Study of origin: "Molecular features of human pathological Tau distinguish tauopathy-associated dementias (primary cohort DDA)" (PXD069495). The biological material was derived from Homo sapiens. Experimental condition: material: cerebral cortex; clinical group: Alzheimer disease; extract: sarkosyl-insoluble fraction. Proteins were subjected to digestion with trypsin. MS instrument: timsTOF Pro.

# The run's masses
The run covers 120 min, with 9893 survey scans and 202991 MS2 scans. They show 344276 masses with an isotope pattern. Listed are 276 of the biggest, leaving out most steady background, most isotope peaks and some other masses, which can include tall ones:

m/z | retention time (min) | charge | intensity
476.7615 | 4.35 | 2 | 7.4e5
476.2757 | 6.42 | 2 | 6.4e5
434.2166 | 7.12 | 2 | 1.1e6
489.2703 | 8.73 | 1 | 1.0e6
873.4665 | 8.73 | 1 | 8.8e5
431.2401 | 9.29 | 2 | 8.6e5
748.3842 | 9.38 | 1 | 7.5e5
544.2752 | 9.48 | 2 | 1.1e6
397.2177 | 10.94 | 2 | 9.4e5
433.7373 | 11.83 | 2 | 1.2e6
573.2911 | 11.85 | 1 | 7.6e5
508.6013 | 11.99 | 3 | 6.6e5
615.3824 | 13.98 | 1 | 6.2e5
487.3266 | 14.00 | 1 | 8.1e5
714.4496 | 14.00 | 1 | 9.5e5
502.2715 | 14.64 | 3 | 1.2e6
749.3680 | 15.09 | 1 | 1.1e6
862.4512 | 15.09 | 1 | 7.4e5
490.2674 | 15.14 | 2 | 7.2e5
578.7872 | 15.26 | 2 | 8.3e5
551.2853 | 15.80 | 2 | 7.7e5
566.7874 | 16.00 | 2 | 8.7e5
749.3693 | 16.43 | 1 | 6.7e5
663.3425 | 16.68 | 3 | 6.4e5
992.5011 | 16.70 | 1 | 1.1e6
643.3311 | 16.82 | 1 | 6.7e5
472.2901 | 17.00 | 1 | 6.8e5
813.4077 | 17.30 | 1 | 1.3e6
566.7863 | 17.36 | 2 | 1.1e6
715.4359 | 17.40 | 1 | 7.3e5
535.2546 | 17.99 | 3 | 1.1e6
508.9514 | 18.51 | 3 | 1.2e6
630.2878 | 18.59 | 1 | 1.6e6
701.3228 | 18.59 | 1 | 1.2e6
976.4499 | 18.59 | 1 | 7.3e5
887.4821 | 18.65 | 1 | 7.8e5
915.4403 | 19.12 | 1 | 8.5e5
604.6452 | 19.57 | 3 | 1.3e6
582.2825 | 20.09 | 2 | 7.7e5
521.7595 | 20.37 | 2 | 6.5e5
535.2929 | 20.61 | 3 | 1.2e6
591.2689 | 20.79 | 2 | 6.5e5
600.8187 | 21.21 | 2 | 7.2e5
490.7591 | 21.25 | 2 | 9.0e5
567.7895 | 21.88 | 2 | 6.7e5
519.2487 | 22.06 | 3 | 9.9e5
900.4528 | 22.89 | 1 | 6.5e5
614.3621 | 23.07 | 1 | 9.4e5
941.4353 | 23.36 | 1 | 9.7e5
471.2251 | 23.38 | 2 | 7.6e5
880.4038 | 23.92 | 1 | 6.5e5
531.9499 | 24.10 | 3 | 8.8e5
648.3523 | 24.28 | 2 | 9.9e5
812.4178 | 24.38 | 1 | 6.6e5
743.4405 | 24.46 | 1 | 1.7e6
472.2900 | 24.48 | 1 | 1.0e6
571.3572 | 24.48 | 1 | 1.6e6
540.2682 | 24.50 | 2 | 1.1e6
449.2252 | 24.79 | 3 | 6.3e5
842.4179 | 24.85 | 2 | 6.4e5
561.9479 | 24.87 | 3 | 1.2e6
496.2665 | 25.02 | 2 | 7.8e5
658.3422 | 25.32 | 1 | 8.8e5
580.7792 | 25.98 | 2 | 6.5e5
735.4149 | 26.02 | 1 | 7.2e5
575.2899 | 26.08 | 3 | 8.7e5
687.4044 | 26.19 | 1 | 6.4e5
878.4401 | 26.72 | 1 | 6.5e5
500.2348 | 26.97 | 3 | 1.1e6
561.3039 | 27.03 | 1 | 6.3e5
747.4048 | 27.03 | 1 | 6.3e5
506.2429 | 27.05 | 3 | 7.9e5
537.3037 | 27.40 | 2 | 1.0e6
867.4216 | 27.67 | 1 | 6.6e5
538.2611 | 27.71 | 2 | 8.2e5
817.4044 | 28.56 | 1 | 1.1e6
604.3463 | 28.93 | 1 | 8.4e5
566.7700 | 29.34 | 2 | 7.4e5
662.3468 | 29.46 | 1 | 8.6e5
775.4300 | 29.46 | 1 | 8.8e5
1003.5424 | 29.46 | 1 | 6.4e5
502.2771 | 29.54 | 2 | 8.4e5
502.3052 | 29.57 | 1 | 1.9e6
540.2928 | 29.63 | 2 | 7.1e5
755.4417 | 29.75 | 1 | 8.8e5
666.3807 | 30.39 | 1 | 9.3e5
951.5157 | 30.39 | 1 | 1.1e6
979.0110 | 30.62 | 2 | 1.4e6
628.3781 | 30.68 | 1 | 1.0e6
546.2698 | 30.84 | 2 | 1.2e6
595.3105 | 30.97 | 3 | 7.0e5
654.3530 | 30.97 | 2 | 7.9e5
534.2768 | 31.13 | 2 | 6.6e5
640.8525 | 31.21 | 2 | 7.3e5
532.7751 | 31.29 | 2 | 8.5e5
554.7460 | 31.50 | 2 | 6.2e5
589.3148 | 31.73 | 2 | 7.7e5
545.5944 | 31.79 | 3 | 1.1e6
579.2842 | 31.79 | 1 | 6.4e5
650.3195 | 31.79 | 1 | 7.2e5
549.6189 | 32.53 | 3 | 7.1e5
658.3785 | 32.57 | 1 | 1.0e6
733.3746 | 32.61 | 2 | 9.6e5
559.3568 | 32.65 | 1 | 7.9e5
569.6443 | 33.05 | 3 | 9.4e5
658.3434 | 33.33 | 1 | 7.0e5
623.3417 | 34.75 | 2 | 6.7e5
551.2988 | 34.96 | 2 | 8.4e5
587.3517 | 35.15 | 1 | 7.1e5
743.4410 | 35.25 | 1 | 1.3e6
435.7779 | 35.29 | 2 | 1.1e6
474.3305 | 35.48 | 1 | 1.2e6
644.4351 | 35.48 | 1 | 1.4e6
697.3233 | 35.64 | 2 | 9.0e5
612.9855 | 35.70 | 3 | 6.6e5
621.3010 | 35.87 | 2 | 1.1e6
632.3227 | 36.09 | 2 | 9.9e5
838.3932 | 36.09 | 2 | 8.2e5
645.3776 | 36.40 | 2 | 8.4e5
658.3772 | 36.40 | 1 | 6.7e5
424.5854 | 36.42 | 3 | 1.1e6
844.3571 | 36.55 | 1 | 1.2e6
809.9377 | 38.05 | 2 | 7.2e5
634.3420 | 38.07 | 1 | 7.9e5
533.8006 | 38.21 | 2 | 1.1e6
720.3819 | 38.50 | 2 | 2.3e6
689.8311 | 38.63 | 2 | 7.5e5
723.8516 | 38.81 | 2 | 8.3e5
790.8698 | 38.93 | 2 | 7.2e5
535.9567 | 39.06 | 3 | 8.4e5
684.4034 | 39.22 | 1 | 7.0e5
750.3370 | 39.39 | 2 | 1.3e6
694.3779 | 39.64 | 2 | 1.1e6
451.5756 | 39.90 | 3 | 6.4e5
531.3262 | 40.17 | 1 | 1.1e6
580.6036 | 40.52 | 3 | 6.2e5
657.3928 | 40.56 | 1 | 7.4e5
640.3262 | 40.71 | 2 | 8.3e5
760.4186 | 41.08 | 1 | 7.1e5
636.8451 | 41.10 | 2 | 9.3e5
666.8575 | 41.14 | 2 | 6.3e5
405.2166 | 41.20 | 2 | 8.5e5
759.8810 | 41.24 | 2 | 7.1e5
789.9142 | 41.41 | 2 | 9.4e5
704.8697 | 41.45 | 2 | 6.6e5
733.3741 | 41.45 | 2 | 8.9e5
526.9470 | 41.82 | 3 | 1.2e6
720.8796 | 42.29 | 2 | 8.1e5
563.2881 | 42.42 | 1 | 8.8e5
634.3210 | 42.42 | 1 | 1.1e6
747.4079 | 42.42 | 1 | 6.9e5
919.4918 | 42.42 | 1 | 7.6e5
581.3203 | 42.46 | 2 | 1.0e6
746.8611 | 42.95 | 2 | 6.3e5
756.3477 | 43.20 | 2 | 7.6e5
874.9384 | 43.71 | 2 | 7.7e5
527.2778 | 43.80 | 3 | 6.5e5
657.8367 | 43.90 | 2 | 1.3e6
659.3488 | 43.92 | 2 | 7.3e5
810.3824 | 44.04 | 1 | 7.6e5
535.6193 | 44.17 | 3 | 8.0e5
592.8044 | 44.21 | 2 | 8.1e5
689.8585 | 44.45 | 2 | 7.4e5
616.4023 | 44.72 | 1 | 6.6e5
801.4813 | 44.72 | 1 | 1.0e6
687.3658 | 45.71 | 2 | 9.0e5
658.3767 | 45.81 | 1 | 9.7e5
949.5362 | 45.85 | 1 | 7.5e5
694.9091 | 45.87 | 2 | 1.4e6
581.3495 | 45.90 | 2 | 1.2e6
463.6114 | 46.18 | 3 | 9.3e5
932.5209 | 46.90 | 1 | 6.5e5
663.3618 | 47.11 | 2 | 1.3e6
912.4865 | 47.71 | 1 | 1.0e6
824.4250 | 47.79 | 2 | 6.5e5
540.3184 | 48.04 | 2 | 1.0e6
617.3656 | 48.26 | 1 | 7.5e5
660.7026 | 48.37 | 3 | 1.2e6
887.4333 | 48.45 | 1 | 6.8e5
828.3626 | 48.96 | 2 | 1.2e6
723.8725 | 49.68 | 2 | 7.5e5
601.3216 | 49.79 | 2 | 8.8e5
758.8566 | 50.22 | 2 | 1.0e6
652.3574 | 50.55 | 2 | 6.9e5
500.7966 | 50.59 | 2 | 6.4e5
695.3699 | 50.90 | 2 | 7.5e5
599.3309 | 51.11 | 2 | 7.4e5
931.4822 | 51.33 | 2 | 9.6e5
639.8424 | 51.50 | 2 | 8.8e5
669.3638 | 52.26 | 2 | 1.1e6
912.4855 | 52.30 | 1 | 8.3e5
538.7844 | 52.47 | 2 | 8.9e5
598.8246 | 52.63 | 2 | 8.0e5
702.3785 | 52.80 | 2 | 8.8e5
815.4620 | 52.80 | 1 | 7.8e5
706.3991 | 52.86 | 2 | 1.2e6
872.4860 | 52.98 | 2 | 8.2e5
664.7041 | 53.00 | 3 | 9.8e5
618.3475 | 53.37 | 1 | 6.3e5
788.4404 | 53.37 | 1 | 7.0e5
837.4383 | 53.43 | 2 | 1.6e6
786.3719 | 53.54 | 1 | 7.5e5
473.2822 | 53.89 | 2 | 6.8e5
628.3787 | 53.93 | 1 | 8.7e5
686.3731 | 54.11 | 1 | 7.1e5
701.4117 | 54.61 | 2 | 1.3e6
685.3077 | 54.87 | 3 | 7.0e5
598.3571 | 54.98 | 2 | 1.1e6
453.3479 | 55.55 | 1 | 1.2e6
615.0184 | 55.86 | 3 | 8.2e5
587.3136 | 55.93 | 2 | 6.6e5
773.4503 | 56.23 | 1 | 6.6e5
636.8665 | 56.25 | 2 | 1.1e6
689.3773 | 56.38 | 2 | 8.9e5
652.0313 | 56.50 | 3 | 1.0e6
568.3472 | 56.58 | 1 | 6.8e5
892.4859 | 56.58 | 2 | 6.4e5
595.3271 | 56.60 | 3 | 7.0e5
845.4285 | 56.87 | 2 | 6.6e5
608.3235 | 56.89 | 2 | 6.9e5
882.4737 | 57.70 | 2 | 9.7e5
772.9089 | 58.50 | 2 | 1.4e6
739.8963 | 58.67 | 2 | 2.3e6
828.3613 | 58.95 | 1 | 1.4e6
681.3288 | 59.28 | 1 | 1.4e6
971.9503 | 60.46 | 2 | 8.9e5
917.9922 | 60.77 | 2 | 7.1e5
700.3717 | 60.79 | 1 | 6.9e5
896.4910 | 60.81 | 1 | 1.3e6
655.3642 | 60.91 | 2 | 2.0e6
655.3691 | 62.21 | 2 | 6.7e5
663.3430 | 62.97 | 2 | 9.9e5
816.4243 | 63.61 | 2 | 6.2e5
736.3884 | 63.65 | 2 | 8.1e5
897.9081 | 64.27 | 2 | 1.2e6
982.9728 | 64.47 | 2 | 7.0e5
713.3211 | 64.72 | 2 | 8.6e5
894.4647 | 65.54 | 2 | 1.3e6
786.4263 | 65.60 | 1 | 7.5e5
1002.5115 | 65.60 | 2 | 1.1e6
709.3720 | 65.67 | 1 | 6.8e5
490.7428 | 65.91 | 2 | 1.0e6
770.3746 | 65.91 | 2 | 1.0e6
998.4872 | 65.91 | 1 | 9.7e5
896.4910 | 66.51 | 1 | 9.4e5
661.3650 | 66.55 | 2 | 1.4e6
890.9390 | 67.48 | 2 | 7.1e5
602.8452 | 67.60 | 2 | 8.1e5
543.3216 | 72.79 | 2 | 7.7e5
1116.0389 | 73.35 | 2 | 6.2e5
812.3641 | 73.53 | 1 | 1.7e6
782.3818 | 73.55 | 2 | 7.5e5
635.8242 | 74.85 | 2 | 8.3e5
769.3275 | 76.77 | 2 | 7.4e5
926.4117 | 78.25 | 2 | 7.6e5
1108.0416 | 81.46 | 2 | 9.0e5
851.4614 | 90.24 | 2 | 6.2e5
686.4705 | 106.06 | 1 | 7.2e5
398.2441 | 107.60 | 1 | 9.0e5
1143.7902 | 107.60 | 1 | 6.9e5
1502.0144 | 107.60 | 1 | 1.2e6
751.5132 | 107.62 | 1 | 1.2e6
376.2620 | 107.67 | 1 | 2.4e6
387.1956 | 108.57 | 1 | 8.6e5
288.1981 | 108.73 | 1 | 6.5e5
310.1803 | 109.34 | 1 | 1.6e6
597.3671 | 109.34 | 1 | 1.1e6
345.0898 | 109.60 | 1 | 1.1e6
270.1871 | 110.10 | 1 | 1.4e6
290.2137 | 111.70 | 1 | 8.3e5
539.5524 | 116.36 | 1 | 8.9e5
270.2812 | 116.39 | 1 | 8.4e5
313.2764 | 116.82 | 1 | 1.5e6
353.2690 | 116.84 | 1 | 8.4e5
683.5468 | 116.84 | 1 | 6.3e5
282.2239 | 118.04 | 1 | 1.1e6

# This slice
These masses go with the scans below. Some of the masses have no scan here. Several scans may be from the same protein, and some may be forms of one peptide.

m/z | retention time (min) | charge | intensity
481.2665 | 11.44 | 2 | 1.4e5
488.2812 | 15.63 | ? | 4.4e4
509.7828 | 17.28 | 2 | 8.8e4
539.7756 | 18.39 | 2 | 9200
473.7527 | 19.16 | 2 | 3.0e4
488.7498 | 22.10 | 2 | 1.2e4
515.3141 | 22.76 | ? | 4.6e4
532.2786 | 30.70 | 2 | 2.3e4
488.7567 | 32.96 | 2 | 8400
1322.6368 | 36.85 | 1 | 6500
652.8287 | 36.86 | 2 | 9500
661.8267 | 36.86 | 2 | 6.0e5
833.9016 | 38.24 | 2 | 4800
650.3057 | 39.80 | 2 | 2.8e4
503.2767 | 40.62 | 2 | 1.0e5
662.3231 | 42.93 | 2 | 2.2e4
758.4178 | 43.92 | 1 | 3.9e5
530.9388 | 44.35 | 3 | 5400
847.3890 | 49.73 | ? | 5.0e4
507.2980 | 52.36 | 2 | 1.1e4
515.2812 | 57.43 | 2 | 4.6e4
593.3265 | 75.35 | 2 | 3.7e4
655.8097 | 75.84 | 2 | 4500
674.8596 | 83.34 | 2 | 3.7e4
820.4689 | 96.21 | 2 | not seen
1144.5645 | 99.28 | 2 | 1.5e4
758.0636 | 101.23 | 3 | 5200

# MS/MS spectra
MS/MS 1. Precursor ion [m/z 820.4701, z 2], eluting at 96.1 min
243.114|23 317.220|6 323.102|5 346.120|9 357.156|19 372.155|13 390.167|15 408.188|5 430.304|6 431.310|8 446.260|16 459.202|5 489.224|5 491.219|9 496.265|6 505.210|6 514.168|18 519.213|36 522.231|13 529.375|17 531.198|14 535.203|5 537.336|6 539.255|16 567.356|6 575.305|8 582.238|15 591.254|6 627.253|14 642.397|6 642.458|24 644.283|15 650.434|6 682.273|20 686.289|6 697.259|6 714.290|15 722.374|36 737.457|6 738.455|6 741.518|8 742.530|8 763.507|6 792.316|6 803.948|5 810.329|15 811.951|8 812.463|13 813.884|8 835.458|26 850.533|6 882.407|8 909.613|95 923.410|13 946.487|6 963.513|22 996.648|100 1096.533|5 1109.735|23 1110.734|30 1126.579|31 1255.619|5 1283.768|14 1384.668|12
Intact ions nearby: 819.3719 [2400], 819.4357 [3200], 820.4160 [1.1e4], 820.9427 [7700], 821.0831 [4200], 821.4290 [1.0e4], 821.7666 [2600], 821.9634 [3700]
Proposed peptides:
* NAGNC(pam)LSPAVIVGLLK, very strong
From: D-3-phosphoglycerate dehydrogenase (PHGDH, O43175)
Marked peaks:
430.30	y4
529.38	y5
642.46	y6
741.52	y7
909.61	y9
996.65	y10
1109.74	y11
1283.77	y12
642.40	y12^2
357.16	b4
531.20	b5
644.28	b6
514.17	b5-NH3
627.25	b6-NH3
714.29	b7-NH3
811.95	precursor-NH3^2
346.12	internal GNC(pam)
459.20	internal GNC(pam)L
1110.73	y11+i

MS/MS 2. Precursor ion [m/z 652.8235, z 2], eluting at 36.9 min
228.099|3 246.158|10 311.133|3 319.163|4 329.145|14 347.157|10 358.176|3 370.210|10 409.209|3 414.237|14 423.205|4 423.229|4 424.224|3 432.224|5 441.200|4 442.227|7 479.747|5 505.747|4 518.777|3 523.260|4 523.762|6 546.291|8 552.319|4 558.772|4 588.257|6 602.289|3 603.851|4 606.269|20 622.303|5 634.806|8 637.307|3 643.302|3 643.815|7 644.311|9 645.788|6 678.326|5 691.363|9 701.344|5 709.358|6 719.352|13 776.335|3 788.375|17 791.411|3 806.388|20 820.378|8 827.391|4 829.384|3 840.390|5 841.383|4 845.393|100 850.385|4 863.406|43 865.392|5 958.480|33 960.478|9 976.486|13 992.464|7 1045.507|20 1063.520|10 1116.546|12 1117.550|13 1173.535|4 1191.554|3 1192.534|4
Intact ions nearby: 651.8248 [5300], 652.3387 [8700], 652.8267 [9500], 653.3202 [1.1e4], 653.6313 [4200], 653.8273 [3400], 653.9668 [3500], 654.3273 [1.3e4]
Proposed peptides:
* TSASIGS(-h2o)LC(pam)ADAR, moderate
* TSAS(-h2o)IGSLC(pam)ADAR, very weak
From: Myelin proteolipid protein (PLP1, P60201)
Marked peaks, taking the likeliest candidate:
246.16	y2
432.22	y4
606.27	y5
719.35	y6
788.38	y7
845.39	y8
423.21	y8^2
958.48	y9
479.75	y9^2
1045.51	y10
523.26	y10^2
1116.55	y11
558.77	y11^2
602.29	y12^2
347.16	b4
588.26	y5-H2O
701.34	y6-H2O
827.39	y8-H2O
329.15	b4-H2O
442.23	b5-H2O
319.16	a4
643.82	precursor-H2O^2
644.31	precursor-NH3^2
1117.55	y11+i

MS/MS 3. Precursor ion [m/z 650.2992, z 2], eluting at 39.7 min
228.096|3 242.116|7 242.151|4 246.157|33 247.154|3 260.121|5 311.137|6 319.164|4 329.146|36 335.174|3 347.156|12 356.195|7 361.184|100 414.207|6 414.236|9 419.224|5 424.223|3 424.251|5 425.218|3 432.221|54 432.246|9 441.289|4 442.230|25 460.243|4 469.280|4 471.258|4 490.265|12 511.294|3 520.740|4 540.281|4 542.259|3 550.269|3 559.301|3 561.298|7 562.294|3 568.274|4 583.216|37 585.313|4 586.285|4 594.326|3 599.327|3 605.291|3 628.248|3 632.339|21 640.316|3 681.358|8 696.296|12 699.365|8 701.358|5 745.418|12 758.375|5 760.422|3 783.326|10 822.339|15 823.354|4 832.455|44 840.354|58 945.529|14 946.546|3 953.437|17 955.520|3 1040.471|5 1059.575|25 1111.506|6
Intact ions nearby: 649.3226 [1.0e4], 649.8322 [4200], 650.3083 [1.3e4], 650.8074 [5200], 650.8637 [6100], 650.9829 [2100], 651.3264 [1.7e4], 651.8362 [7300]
Proposed peptides:
* TSASIGSLC(triox)ADAR, strong
From: Myelin proteolipid protein (PLP1, P60201)
Marked peaks:
246.16	y2
361.18	y3
432.22	y4
583.22	y5
696.30	y6
783.33	y7
840.35	y8
953.44	y9
1040.47	y10
520.74	y10^2
1111.51	y11
260.12	b3
347.16	b4
460.24	b5
414.21	y4-H2O
822.34	y8-H2O
242.12	b3-H2O
329.15	b4-H2O
442.23	b5-H2O
586.29	b7-H2O
699.37	b8-H2O
319.16	a4
432.25	a5

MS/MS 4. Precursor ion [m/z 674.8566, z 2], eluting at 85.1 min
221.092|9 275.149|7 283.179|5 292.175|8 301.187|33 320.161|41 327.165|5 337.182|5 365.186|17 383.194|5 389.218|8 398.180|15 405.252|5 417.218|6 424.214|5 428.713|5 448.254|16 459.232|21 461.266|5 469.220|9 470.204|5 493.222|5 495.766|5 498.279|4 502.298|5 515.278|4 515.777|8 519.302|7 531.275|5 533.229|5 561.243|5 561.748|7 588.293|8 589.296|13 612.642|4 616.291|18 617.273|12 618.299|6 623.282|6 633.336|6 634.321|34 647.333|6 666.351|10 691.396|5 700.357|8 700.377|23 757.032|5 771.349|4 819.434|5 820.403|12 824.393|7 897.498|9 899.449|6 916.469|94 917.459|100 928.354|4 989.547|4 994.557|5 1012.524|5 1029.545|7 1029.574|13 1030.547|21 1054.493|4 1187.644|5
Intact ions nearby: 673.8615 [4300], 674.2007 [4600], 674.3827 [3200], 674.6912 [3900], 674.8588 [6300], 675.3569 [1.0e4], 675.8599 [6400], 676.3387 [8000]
Proposed peptides:
* YGVLPWNAFPGK, very strong
From: Myelin proteolipid protein (PLP1, P60201)
Marked peaks:
301.19	y3
448.25	y4
633.34	y6
916.47	y8
1029.55	y9
515.28	y9^2
221.09	b2
320.16	b3
283.18	y3-H2O
899.45	y8-NH3
1012.52	y9-NH3
398.18	internal PWN
469.22	internal PWNA
616.29	internal PWNAF

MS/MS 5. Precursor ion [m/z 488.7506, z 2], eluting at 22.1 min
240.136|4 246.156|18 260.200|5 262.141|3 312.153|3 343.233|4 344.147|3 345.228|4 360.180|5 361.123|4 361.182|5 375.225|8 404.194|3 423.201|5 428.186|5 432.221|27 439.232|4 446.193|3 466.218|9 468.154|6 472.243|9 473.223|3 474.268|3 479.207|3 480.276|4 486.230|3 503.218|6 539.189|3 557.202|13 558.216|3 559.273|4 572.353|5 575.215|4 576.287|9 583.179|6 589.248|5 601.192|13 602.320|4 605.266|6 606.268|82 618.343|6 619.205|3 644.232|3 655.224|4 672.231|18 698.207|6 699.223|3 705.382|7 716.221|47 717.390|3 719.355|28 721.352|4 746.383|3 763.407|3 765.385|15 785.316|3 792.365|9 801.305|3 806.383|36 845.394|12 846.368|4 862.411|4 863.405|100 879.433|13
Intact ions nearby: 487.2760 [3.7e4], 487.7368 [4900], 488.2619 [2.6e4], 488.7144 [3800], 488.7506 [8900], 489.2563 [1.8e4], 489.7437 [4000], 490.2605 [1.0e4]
Against scan 3, the neutral mass is about 323.10 Da lighter. Recurring here: scan 3's y2, y3 and y4.
Proposed peptides:
* IGSLC(pam)ADAR, very strong
From: Myelin proteolipid protein (PLP1, P60201)
Marked peaks:
246.16	y2
361.18	y3
432.22	y4
606.27	y5
719.36	y6
360.18	y6^2
806.38	y7
863.41	y8
845.39	y8-H2O
423.20	y8-H2O^2
240.14	b3-H2O

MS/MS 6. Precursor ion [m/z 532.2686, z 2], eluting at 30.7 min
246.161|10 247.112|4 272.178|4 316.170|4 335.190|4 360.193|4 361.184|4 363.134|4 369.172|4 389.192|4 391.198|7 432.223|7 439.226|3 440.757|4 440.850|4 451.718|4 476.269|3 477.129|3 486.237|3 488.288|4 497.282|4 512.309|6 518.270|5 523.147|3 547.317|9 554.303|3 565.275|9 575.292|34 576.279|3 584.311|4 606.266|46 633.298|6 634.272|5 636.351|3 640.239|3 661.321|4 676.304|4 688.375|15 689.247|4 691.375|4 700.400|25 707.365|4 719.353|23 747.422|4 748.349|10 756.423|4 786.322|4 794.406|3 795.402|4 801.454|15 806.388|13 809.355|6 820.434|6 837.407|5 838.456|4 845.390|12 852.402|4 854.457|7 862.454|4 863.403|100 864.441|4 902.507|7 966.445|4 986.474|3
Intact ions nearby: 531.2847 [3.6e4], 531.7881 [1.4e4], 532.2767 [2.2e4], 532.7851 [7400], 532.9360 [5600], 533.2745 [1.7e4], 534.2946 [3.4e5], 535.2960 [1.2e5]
Relative to scan 5, this peptide measures about 87.04 Da heavier. The peaks in common include scan 5's y2, y3, y4, y5, y6, y7 and y8.
Proposed peptides:
* SIGSLC(pam)ADAR, very strong
From: Myelin proteolipid protein (PLP1, P60201)
Marked peaks:
246.16	y2
361.18	y3
432.22	y4
606.27	y5
719.35	y6
806.39	y7
863.40	y8
845.39	y8-H2O

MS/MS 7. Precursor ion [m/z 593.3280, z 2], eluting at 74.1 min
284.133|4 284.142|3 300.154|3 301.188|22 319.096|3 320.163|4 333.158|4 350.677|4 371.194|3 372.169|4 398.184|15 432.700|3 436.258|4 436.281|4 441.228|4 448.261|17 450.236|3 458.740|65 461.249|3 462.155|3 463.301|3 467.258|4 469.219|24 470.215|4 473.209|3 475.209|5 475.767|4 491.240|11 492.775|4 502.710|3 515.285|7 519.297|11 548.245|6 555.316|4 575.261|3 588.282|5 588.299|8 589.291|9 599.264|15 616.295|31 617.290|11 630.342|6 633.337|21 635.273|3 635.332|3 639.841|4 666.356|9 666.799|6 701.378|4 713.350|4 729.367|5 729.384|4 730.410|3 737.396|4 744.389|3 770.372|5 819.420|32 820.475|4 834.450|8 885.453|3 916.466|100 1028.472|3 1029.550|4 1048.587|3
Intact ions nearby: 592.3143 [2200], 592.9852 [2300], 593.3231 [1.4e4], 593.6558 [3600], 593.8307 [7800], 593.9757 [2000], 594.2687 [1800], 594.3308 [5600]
Relative to scan 4, this peptide measures about 163.06 Da lighter. The peaks in common include that scan's y3, y4, y6, y8, y9 and y9^2.
Proposed peptides:
* GVLPWNAFPGK, very strong
From: Myelin proteolipid protein (PLP1, P60201)
Marked peaks:
301.19	y3
448.26	y4
519.30	y5
633.34	y6
819.42	y7
916.47	y8
458.74	y8^2
1029.55	y9
515.29	y9^2
885.45	b8
284.14	internal PW
333.16	internal NAF
372.17	internal WNA
398.18	internal PWN
469.22	internal PWNA
616.30	internal PWNAF

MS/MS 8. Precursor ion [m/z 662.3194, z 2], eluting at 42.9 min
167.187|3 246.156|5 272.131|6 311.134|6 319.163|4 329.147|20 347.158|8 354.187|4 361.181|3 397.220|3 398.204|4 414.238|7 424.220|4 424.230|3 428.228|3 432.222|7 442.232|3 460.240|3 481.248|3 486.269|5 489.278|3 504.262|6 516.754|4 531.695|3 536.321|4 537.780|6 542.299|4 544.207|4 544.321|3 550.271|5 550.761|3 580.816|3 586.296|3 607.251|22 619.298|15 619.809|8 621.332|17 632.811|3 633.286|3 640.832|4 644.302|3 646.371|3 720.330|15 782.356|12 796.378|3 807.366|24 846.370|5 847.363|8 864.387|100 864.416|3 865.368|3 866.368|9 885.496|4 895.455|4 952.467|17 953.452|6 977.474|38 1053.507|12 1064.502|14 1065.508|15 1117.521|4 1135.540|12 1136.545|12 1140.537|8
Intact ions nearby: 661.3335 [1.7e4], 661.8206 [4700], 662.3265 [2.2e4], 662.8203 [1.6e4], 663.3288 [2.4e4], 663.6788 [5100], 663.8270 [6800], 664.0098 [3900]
Proposed peptides: no confident match

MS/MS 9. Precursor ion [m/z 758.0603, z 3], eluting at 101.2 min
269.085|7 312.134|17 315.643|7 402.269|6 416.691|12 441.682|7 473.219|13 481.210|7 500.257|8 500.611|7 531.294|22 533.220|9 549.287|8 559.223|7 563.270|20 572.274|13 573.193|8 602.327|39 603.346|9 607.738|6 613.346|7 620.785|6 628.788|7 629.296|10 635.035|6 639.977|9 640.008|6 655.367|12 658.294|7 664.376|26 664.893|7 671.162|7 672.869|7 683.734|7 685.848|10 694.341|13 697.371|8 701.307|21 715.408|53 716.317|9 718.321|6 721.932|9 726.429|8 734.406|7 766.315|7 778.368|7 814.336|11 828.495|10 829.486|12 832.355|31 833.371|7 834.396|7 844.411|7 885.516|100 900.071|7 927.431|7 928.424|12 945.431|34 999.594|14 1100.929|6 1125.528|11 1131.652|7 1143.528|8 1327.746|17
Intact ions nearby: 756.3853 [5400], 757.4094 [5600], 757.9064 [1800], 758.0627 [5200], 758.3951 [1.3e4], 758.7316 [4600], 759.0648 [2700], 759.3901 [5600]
Proposed peptides:
* TQTSDPAMLPTMIGLLAEAGVR, strong
From: D-3-phosphoglycerate dehydrogenase (PHGDH, O43175)
Marked peaks:
531.29	y5
602.33	y6
715.41	y7
828.50	y8
885.52	y9
1327.75	y13
664.38	y13^2
533.22	b5
701.31	b7
832.36	b8
945.43	b9
1143.53	b11
655.37	y13-H2O^2
814.34	b8-H2O
927.43	b9-H2O
928.42	b9-NH3
1125.53	b11-H2O
500.26	internal PTMIG

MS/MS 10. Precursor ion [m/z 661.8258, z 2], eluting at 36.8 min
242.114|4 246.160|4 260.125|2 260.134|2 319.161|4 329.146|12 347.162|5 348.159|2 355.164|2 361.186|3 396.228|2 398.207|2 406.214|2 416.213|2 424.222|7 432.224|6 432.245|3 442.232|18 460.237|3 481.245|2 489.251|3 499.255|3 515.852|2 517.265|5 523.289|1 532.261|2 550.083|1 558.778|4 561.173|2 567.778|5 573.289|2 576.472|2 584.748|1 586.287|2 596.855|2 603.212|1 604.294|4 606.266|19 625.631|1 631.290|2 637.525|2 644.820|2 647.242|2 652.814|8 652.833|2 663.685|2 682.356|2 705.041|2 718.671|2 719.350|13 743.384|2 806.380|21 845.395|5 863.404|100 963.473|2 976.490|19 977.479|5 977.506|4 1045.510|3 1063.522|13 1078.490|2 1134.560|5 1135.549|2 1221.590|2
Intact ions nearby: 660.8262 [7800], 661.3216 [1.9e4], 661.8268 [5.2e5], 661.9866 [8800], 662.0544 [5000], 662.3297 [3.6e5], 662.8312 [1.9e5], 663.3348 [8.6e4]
Compared with scan 3, this peptide measures about 23.05 Da heavier. Recurring here: that scan's b3, b4, b5, y2, y3 and y4. Moved by the same mass: scan 3's y5 to 606.27, y6 to 719.35, y7 to 806.38, y8 to 863.40, y9 to 976.49.
Proposed peptides:
* TSASIGSLC(pam)ADAR, very strong
From: Myelin proteolipid protein (PLP1, P60201)
Marked peaks:
246.16	y2
361.19	y3
432.22	y4
606.27	y5
719.35	y6
806.38	y7
863.40	y8
976.49	y9
1063.52	y10
532.26	y10^2
1134.56	y11
567.78	y11^2
1221.59	y12
260.13	b3
347.16	b4
460.24	b5
517.27	b6
604.29	b7
845.40	y8-H2O
1045.51	y10-H2O
558.78	y11-H2O^2
242.11	b3-H2O
329.15	b4-H2O
442.23	b5-H2O
499.26	b6-H2O
586.29	b7-H2O
319.16	a4
432.25	a5
652.81	precursor-H2O^2

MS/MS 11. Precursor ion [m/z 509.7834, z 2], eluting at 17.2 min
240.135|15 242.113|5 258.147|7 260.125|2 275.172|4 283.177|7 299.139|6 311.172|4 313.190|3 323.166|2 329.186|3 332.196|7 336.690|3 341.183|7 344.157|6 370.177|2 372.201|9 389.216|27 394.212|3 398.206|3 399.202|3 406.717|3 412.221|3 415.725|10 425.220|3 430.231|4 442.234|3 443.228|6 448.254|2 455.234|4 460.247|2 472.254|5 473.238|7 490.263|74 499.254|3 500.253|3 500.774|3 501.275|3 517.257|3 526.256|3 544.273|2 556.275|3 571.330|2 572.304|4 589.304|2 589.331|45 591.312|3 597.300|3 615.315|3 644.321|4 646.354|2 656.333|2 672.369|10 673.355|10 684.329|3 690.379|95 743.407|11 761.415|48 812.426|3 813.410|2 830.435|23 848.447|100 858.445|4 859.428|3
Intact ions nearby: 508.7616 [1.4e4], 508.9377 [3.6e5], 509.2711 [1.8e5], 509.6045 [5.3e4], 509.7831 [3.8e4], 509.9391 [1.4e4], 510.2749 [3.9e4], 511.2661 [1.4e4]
Proposed peptides:
* GLSATVTGGQK, very strong
From: Myelin proteolipid protein (PLP1, P60201)
Marked peaks:
275.17	y2
332.20	y3
389.22	y4
490.26	y5
589.33	y6
690.38	y7
761.42	y8
848.45	y9
258.15	b3
329.19	b4
430.23	b5
472.25	y5-H2O
473.24	y5-NH3
572.30	y6-NH3
672.37	y7-H2O
673.36	y7-NH3
336.69	y7-H2O^2
743.41	y8-H2O
830.44	y9-H2O
415.73	y9-H2O^2
240.14	b3-H2O
311.17	b4-H2O
412.22	b5-H2O
500.77	precursor-H2O^2
242.11	internal SAT-H2O
260.13	internal SAT
344.16	internal TGGQ
501.28	precursor-H2O^2+i

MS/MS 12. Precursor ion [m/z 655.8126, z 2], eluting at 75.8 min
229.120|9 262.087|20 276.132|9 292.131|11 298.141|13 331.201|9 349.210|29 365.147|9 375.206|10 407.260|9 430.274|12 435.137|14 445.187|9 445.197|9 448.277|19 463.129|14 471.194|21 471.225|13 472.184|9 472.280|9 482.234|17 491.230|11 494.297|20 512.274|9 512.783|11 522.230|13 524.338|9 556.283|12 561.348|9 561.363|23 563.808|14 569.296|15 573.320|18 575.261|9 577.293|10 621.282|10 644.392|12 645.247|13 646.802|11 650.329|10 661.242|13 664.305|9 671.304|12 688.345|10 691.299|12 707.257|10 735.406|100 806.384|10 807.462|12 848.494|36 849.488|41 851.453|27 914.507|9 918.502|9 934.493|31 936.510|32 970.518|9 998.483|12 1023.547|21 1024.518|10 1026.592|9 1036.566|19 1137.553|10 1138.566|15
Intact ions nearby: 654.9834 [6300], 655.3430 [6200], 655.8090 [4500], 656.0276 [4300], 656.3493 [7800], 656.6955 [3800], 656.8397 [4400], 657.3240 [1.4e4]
Proposed peptides:
* (ac)-MDC(pam)LC(pam)IVTTK, very strong
From: Disks large homolog 4 (DLG4, P78352)
Marked peaks:
349.21	y3
448.28	y4
561.36	y5
735.41	y6
848.49	y7
1137.55	y9
569.30	y9^2
463.13	b3
331.20	y3-H2O
430.27	y4-H2O
435.14	a3
646.80	precursor-H2O^2

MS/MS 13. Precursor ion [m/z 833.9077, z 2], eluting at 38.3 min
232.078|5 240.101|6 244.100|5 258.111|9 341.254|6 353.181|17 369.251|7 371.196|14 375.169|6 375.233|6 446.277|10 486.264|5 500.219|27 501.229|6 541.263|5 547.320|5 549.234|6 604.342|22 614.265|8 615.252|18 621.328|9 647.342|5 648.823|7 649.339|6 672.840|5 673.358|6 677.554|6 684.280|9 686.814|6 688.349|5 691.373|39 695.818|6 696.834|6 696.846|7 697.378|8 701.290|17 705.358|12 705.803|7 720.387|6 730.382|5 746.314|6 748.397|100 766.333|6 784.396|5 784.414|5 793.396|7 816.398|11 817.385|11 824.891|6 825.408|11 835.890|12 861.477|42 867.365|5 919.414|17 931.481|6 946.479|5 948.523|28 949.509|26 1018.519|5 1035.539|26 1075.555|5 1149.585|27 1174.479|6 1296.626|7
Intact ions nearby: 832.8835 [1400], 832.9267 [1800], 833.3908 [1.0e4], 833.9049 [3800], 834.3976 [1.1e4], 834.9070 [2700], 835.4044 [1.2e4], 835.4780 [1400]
Proposed peptides:
* EQLM(ox)NSSLGSGTASLR, very strong
From: Disks large homolog 4 (DLG4, P78352)
Marked peaks:
375.23	y3
446.28	y4
547.32	y5
604.34	y6
691.37	y7
748.40	y8
861.48	y9
948.52	y10
1035.54	y11
1149.59	y12
1296.63	y13
648.82	y13^2
705.36	y14^2
258.11	b2
371.20	b3
919.41	b8
673.36	y7-H2O
730.38	y8-H2O
931.48	y10-NH3
1018.52	y11-NH3
696.85	y14-NH3^2
240.10	b2-H2O
353.18	b3-H2O
500.22	b4-H2O
614.27	b5-H2O
615.25	b5-NH3
701.29	b6-H2O
824.89	precursor-H2O^2
825.41	precursor-NH3^2
375.17	internal LM(ox)N

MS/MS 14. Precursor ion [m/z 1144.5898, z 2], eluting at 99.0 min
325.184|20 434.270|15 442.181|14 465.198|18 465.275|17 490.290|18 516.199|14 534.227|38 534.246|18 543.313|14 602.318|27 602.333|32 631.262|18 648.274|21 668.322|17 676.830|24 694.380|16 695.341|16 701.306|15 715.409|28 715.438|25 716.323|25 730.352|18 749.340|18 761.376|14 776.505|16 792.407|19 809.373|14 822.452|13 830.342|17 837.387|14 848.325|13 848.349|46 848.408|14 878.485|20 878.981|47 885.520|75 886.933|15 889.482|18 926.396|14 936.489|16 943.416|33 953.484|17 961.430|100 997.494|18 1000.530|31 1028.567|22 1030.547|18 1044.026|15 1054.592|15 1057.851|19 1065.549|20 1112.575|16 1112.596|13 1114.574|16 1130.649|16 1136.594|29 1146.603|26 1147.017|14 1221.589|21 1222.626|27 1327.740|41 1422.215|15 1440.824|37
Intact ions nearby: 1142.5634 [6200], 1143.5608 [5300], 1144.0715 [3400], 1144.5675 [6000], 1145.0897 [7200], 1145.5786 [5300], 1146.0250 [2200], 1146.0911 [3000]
Relative to scan 9, this peptide measures about 16.01 Da heavier. Shared peaks include scan 9's b7, y6, y7, y9 and y13. Moved by the same mass: that scan's b8 to 848.35, b9 to 961.43.
Proposed peptides:
* TQTSDPAM(ox)LPTMIGLLAEAGVR, strong
From: D-3-phosphoglycerate dehydrogenase (PHGDH, O43175)
Marked peaks:
602.32	y6
715.41	y7
885.52	y9
1327.74	y13
1440.82	y14
878.49	y17^2
701.31	b7
848.35	b8
961.43	b9
1112.60	y11-NH3
516.20	b5-NH3
830.34	b8-H2O
943.42	b9-H2O

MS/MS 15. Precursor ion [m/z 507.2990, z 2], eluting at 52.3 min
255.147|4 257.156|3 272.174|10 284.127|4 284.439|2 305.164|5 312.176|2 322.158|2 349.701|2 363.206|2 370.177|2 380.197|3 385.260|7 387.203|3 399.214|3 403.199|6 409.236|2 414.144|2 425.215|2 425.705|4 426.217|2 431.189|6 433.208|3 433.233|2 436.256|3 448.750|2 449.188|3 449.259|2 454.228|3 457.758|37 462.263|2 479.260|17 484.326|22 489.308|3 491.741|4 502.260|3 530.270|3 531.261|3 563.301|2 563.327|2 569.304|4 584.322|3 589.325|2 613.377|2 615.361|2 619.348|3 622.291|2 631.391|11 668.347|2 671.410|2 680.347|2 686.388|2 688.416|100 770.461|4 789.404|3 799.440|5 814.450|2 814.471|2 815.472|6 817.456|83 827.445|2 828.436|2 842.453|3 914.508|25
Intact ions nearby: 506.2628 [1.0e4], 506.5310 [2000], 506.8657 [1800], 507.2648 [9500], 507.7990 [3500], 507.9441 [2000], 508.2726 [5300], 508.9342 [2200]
Proposed peptides:
* VPEGFVIPR, very strong
From: Nicotinamide phosphoribosyltransferase (NAMPT, P43490)
Marked peaks:
272.17	y2
385.26	y3
484.33	y4
631.39	y5
688.42	y6
817.46	y7
409.24	y7^2
914.51	y8
457.76	y8^2
530.27	b5
255.15	y2-NH3
799.44	y7-H2O
448.75	y8-H2O^2
284.13	internal PEG
433.21	internal EGFV

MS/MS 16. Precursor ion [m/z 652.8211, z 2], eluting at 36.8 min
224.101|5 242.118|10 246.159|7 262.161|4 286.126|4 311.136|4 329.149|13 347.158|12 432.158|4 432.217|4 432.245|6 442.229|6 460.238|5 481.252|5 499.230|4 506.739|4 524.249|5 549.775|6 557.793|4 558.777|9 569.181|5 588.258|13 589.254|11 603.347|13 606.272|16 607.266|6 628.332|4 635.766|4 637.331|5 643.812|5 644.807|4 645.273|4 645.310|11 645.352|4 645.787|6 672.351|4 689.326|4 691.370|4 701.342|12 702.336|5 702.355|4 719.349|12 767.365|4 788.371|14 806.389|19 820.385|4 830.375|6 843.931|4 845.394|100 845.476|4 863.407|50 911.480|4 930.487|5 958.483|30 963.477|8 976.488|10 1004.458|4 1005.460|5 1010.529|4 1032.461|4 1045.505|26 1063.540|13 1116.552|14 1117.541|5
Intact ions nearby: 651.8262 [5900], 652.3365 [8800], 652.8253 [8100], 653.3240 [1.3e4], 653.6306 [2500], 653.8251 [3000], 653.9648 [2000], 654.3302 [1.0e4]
Proposed peptides: unassigned

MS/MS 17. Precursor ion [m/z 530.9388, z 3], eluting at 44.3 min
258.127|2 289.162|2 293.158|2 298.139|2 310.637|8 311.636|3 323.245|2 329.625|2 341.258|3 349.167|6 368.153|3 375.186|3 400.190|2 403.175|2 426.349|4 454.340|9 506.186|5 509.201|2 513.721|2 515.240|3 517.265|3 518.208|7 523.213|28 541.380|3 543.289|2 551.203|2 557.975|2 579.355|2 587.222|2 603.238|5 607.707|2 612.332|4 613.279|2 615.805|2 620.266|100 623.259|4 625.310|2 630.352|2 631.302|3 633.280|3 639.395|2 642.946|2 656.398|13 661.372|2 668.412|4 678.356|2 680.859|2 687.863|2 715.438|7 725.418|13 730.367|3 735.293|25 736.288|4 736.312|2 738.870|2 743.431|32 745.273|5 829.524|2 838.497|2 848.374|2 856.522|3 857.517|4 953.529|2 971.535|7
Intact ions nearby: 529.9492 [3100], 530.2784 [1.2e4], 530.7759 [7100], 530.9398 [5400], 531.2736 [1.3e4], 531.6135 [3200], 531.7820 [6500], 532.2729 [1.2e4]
Proposed peptides:
* KVLISDSLDPC(pam)C(pam)R, very strong
From: D-3-phosphoglycerate dehydrogenase (PHGDH, O43175)
Marked peaks:
349.17	y2
523.21	y3
620.27	y4
310.64	y4^2
735.29	y5
368.15	y5^2
848.37	y6
341.26	b3
454.34	b4
541.38	b5
656.40	b6
743.43	b7
856.52	b8
971.54	b9
506.19	y3-NH3
603.24	y4-NH3
323.25	b3-H2O
725.42	b7-H2O
838.50	b8-H2O
953.53	b9-H2O
715.44	a7

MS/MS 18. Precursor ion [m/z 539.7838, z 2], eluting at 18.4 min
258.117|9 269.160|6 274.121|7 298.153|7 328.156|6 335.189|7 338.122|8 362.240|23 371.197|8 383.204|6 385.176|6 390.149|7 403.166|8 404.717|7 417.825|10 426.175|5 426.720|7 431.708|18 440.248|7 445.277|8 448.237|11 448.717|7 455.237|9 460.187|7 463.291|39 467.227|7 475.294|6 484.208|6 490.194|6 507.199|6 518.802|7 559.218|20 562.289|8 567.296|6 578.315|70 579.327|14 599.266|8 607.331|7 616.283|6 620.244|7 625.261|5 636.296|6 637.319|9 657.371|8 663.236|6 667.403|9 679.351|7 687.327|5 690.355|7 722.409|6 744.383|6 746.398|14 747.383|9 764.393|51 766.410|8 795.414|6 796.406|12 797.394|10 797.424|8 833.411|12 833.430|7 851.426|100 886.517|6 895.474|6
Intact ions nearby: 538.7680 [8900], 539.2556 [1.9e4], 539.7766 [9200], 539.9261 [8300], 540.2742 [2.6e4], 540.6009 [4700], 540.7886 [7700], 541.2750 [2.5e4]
Proposed peptides:
* GGLSWDTSKK, very strong
From: Heterogeneous nuclear ribonucleoprotein D-like (HNRNPDL, O14979) (or a close relative)
Marked peaks:
362.24	y3
463.29	y4
578.32	y5
764.39	y6
851.43	y7
445.28	y4-H2O
833.41	y7-H2O
274.12	internal SW
490.19	internal SWDT

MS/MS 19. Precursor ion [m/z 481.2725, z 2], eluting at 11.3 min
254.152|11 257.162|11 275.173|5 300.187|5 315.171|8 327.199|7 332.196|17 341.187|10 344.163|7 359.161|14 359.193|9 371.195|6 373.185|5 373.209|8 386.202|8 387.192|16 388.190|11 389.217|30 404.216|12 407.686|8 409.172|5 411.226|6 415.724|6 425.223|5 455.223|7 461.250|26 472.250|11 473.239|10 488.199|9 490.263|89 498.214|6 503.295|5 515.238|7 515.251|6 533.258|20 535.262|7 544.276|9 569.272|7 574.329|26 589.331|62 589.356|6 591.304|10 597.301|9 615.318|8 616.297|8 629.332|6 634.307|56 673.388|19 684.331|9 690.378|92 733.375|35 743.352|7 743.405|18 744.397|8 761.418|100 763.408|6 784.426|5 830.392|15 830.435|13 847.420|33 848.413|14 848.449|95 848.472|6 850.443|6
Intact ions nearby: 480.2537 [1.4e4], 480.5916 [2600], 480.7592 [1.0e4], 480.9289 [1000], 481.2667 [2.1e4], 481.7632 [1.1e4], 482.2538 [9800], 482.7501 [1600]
Relative to scan 11, the neutral mass is about 57.02 Da lighter. The peaks in common include scan 11's y2, y3, y4, y5, y6, y7, y8 and y9. Shifted by that mass: that scan's b5 to 373.21 (b4 here).
Proposed peptides:
* LSATVTGGQK, very strong
From: Myelin proteolipid protein (PLP1, P60201)
Marked peaks:
275.17	y2
332.20	y3
389.22	y4
490.26	y5
589.33	y6
690.38	y7
761.42	y8
848.45	y9
373.21	b4
257.16	y2-H2O
315.17	y3-NH3
472.25	y5-H2O
473.24	y5-NH3
743.41	y8-H2O
744.40	y8-NH3
830.44	y9-H2O
415.72	y9-H2O^2
254.15	b3-H2O
359.19	internal SATV

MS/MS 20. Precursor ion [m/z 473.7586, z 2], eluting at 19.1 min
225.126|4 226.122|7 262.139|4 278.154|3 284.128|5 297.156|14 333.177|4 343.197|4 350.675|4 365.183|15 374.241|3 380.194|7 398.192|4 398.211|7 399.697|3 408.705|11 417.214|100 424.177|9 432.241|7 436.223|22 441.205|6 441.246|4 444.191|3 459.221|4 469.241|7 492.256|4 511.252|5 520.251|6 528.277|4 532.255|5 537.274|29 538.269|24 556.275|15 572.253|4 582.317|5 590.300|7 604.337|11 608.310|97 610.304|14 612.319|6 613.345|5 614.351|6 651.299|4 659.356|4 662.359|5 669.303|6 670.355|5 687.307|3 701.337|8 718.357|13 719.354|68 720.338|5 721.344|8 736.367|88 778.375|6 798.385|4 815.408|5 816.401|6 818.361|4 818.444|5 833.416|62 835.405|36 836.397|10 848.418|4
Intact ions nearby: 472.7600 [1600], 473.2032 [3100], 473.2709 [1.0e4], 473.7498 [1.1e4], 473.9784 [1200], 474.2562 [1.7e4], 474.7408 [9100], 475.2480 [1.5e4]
Proposed peptides:
* IPQATASMK, very strong
From: D-3-phosphoglycerate dehydrogenase (PHGDH, O43175)
Marked peaks:
278.15	y2
365.18	y3
436.22	y4
537.27	y5
608.31	y6
736.37	y7
833.42	y8
417.21	y8^2
582.32	b6
520.25	y5-NH3
590.30	y6-H2O
718.36	y7-H2O
719.35	y7-NH3
815.41	y8-H2O
816.40	y8-NH3
408.71	y8-NH3^2
297.16	internal PQA
469.24	internal PQATA
556.28	internal PQATAS

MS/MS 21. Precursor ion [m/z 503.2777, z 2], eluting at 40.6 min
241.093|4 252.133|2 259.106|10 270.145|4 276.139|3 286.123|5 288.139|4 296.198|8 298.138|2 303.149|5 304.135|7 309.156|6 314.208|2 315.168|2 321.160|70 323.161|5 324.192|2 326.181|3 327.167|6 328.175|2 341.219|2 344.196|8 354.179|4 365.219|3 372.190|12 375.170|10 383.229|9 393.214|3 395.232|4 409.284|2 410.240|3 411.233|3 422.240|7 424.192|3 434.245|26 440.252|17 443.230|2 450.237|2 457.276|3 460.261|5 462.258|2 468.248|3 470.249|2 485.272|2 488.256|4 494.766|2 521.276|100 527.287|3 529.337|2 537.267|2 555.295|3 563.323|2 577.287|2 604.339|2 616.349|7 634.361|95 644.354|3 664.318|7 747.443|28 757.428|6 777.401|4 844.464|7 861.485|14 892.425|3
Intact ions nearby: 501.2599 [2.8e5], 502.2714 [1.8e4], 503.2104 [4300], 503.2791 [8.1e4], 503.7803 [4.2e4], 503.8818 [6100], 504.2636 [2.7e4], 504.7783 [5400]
Proposed peptides:
* GSNLLSIC(pam)K, very strong
From: Myelin proteolipid protein (PLP1, P60201)
Marked peaks:
321.16	y2
434.25	y3
521.28	y4
634.36	y5
747.44	y6
861.49	y7
259.11	b3
372.19	b4
485.27	b5
303.15	y2-H2O
304.14	y2-NH3
252.13	y4-H2O^2
616.35	y5-H2O
365.22	y6-H2O^2
844.46	y7-NH3
422.24	y7-H2O^2
241.09	b3-H2O
354.18	b4-H2O
468.25	b5-NH3
344.20	a4
457.28	a5
494.77	precursor-NH3^2
288.14	internal IC(pam)
296.20	internal LLS-H2O
314.21	internal LLS
315.17	internal SNL
341.22	internal NLL
375.17	internal SIC(pam)
488.26	internal LSIC(pam)

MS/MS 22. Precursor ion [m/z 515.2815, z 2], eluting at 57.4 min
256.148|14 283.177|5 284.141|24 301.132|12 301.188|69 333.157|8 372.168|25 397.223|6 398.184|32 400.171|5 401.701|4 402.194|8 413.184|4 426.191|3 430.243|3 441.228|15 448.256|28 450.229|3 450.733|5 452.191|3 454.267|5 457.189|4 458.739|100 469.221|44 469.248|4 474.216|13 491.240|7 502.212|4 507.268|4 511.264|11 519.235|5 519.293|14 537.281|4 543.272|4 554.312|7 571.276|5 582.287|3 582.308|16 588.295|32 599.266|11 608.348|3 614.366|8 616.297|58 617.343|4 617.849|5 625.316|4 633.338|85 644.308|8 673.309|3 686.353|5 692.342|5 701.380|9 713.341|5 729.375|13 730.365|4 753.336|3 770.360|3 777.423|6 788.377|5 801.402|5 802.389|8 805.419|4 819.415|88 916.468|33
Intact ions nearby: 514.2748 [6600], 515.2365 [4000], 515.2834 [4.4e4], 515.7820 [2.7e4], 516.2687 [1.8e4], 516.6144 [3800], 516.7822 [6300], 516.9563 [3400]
Against scan 7, this peptide measures about 156.09 Da lighter. The peaks in common include that scan's y3, y4, y5, y6, y7, y8 and y8^2. Moved by the same mass: scan 7's b8 to 729.38 (b6 here).
Proposed peptides:
* LPWNAFPGK, moderate
* IPWNAFPGK, very weak
From: Myelin proteolipid protein (PLP1, P60201) (or a close relative)
Marked peaks, taking the likeliest candidate:
301.19	y3
448.26	y4
519.29	y5
633.34	y6
819.42	y7
916.47	y8
458.74	y8^2
397.22	b3
511.26	b4
582.31	b5
729.38	b6
283.18	y3-H2O
430.24	y4-H2O
802.39	y7-NH3
401.70	y7-NH3^2
450.23	y8-NH3^2
554.31	a5
701.38	a6
284.14	internal PW
301.13	internal WN
333.16	internal NAF
372.17	internal WNA
398.18	internal PWN
469.22	internal PWNA
519.24	internal WNAF
713.34	internal PWNAFP

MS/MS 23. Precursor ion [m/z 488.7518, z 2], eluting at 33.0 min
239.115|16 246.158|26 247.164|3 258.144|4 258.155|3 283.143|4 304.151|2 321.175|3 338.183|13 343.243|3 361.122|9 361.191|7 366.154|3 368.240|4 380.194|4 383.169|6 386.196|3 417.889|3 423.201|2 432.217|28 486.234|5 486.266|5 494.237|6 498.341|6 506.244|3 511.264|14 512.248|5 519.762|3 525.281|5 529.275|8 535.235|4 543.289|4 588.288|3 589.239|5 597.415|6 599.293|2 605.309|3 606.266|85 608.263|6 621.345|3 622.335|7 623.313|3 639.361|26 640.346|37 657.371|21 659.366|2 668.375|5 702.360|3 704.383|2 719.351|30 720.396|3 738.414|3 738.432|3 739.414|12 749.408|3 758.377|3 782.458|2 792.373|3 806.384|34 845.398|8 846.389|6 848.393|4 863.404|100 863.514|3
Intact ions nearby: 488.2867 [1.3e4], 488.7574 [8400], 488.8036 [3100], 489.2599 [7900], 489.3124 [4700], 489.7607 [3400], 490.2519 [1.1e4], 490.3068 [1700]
The same precursor as scan 5, but 11 min later. Recurring here: scan 5's y2, y4, y5, y6, y7 and y8.
Proposed peptides:
* IGSLC(pam)ADAR, very strong
From: Myelin proteolipid protein (PLP1, P60201)
Marked peaks:
246.16	y2
432.22	y4
606.27	y5
719.35	y6
806.38	y7
863.40	y8
258.14	b3
589.24	y5-NH3
845.40	y8-H2O
423.20	y8-H2O^2

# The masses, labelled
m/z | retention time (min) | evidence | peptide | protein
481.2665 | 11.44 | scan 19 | LSATVTGGQK | PLP1
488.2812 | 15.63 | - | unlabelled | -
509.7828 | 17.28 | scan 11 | GLSATVTGGQK | PLP1
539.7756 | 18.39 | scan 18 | GGLSWDTSKK | HNRNPDL (or a close relative)
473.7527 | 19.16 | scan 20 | IPQATASMK | PHGDH
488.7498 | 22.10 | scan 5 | IGSLC(pam)ADAR | PLP1
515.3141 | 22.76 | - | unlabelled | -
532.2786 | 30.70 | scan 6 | SIGSLC(pam)ADAR | PLP1
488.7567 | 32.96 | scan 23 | IGSLC(pam)ADAR | PLP1
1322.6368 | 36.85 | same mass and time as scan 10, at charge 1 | TSASIGSLC(pam)ADAR | PLP1
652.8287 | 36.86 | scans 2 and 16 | TSASIGS(-h2o)LC(pam)ADAR (site uncertain) | PLP1
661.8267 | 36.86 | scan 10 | TSASIGSLC(pam)ADAR | PLP1
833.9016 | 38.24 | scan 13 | EQLM(ox)NSSLGSGTASLR | DLG4
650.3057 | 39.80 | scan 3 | TSASIGSLC(triox)ADAR | PLP1
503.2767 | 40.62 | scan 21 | GSNLLSIC(pam)K | PLP1
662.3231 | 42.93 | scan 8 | unlabelled | -
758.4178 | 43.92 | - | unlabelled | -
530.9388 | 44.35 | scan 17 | KVLISDSLDPC(pam)C(pam)R | PHGDH
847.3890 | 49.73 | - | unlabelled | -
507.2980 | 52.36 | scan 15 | VPEGFVIPR | NAMPT
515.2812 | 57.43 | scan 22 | LPWNAFPGK (I or L uncertain) | PLP1 (or a close relative)
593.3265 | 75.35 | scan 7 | GVLPWNAFPGK | PLP1
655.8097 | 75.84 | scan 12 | (ac)-MDC(pam)LC(pam)IVTTK | DLG4
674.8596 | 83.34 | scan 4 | YGVLPWNAFPGK | PLP1
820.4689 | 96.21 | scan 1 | NAGNC(pam)LSPAVIVGLLK | PHGDH
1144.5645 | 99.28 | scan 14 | TQTSDPAM(ox)LPTMIGLLAEAGVR | PHGDH
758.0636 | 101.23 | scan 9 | TQTSDPAMLPTMIGLLAEAGVR | PHGDH

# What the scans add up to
- Scans 1, 9, 14, 17 and 20: 4 peptides of D-3-phosphoglycerate dehydrogenase (PHGDH, O43175). These scans cover residues 8-20, 121-129, 365-380 and 470-491 of its 533 residues.
- Scans 2, 3, 4, 5, 6, 7, 10, 11, 19, 21, 22 and 23: 9 peptides of Myelin proteolipid protein (PLP1, P60201). These scans cover residues 112-122, 193-205, 207-218 and 221-229 of its 277 residues. 1 of the peptides could also come from a close relative.
- Scans 12 and 13: 2 peptides of Disks large homolog 4 (DLG4, P78352). These scans cover residues 1-10 and 409-424 of its 724 residues.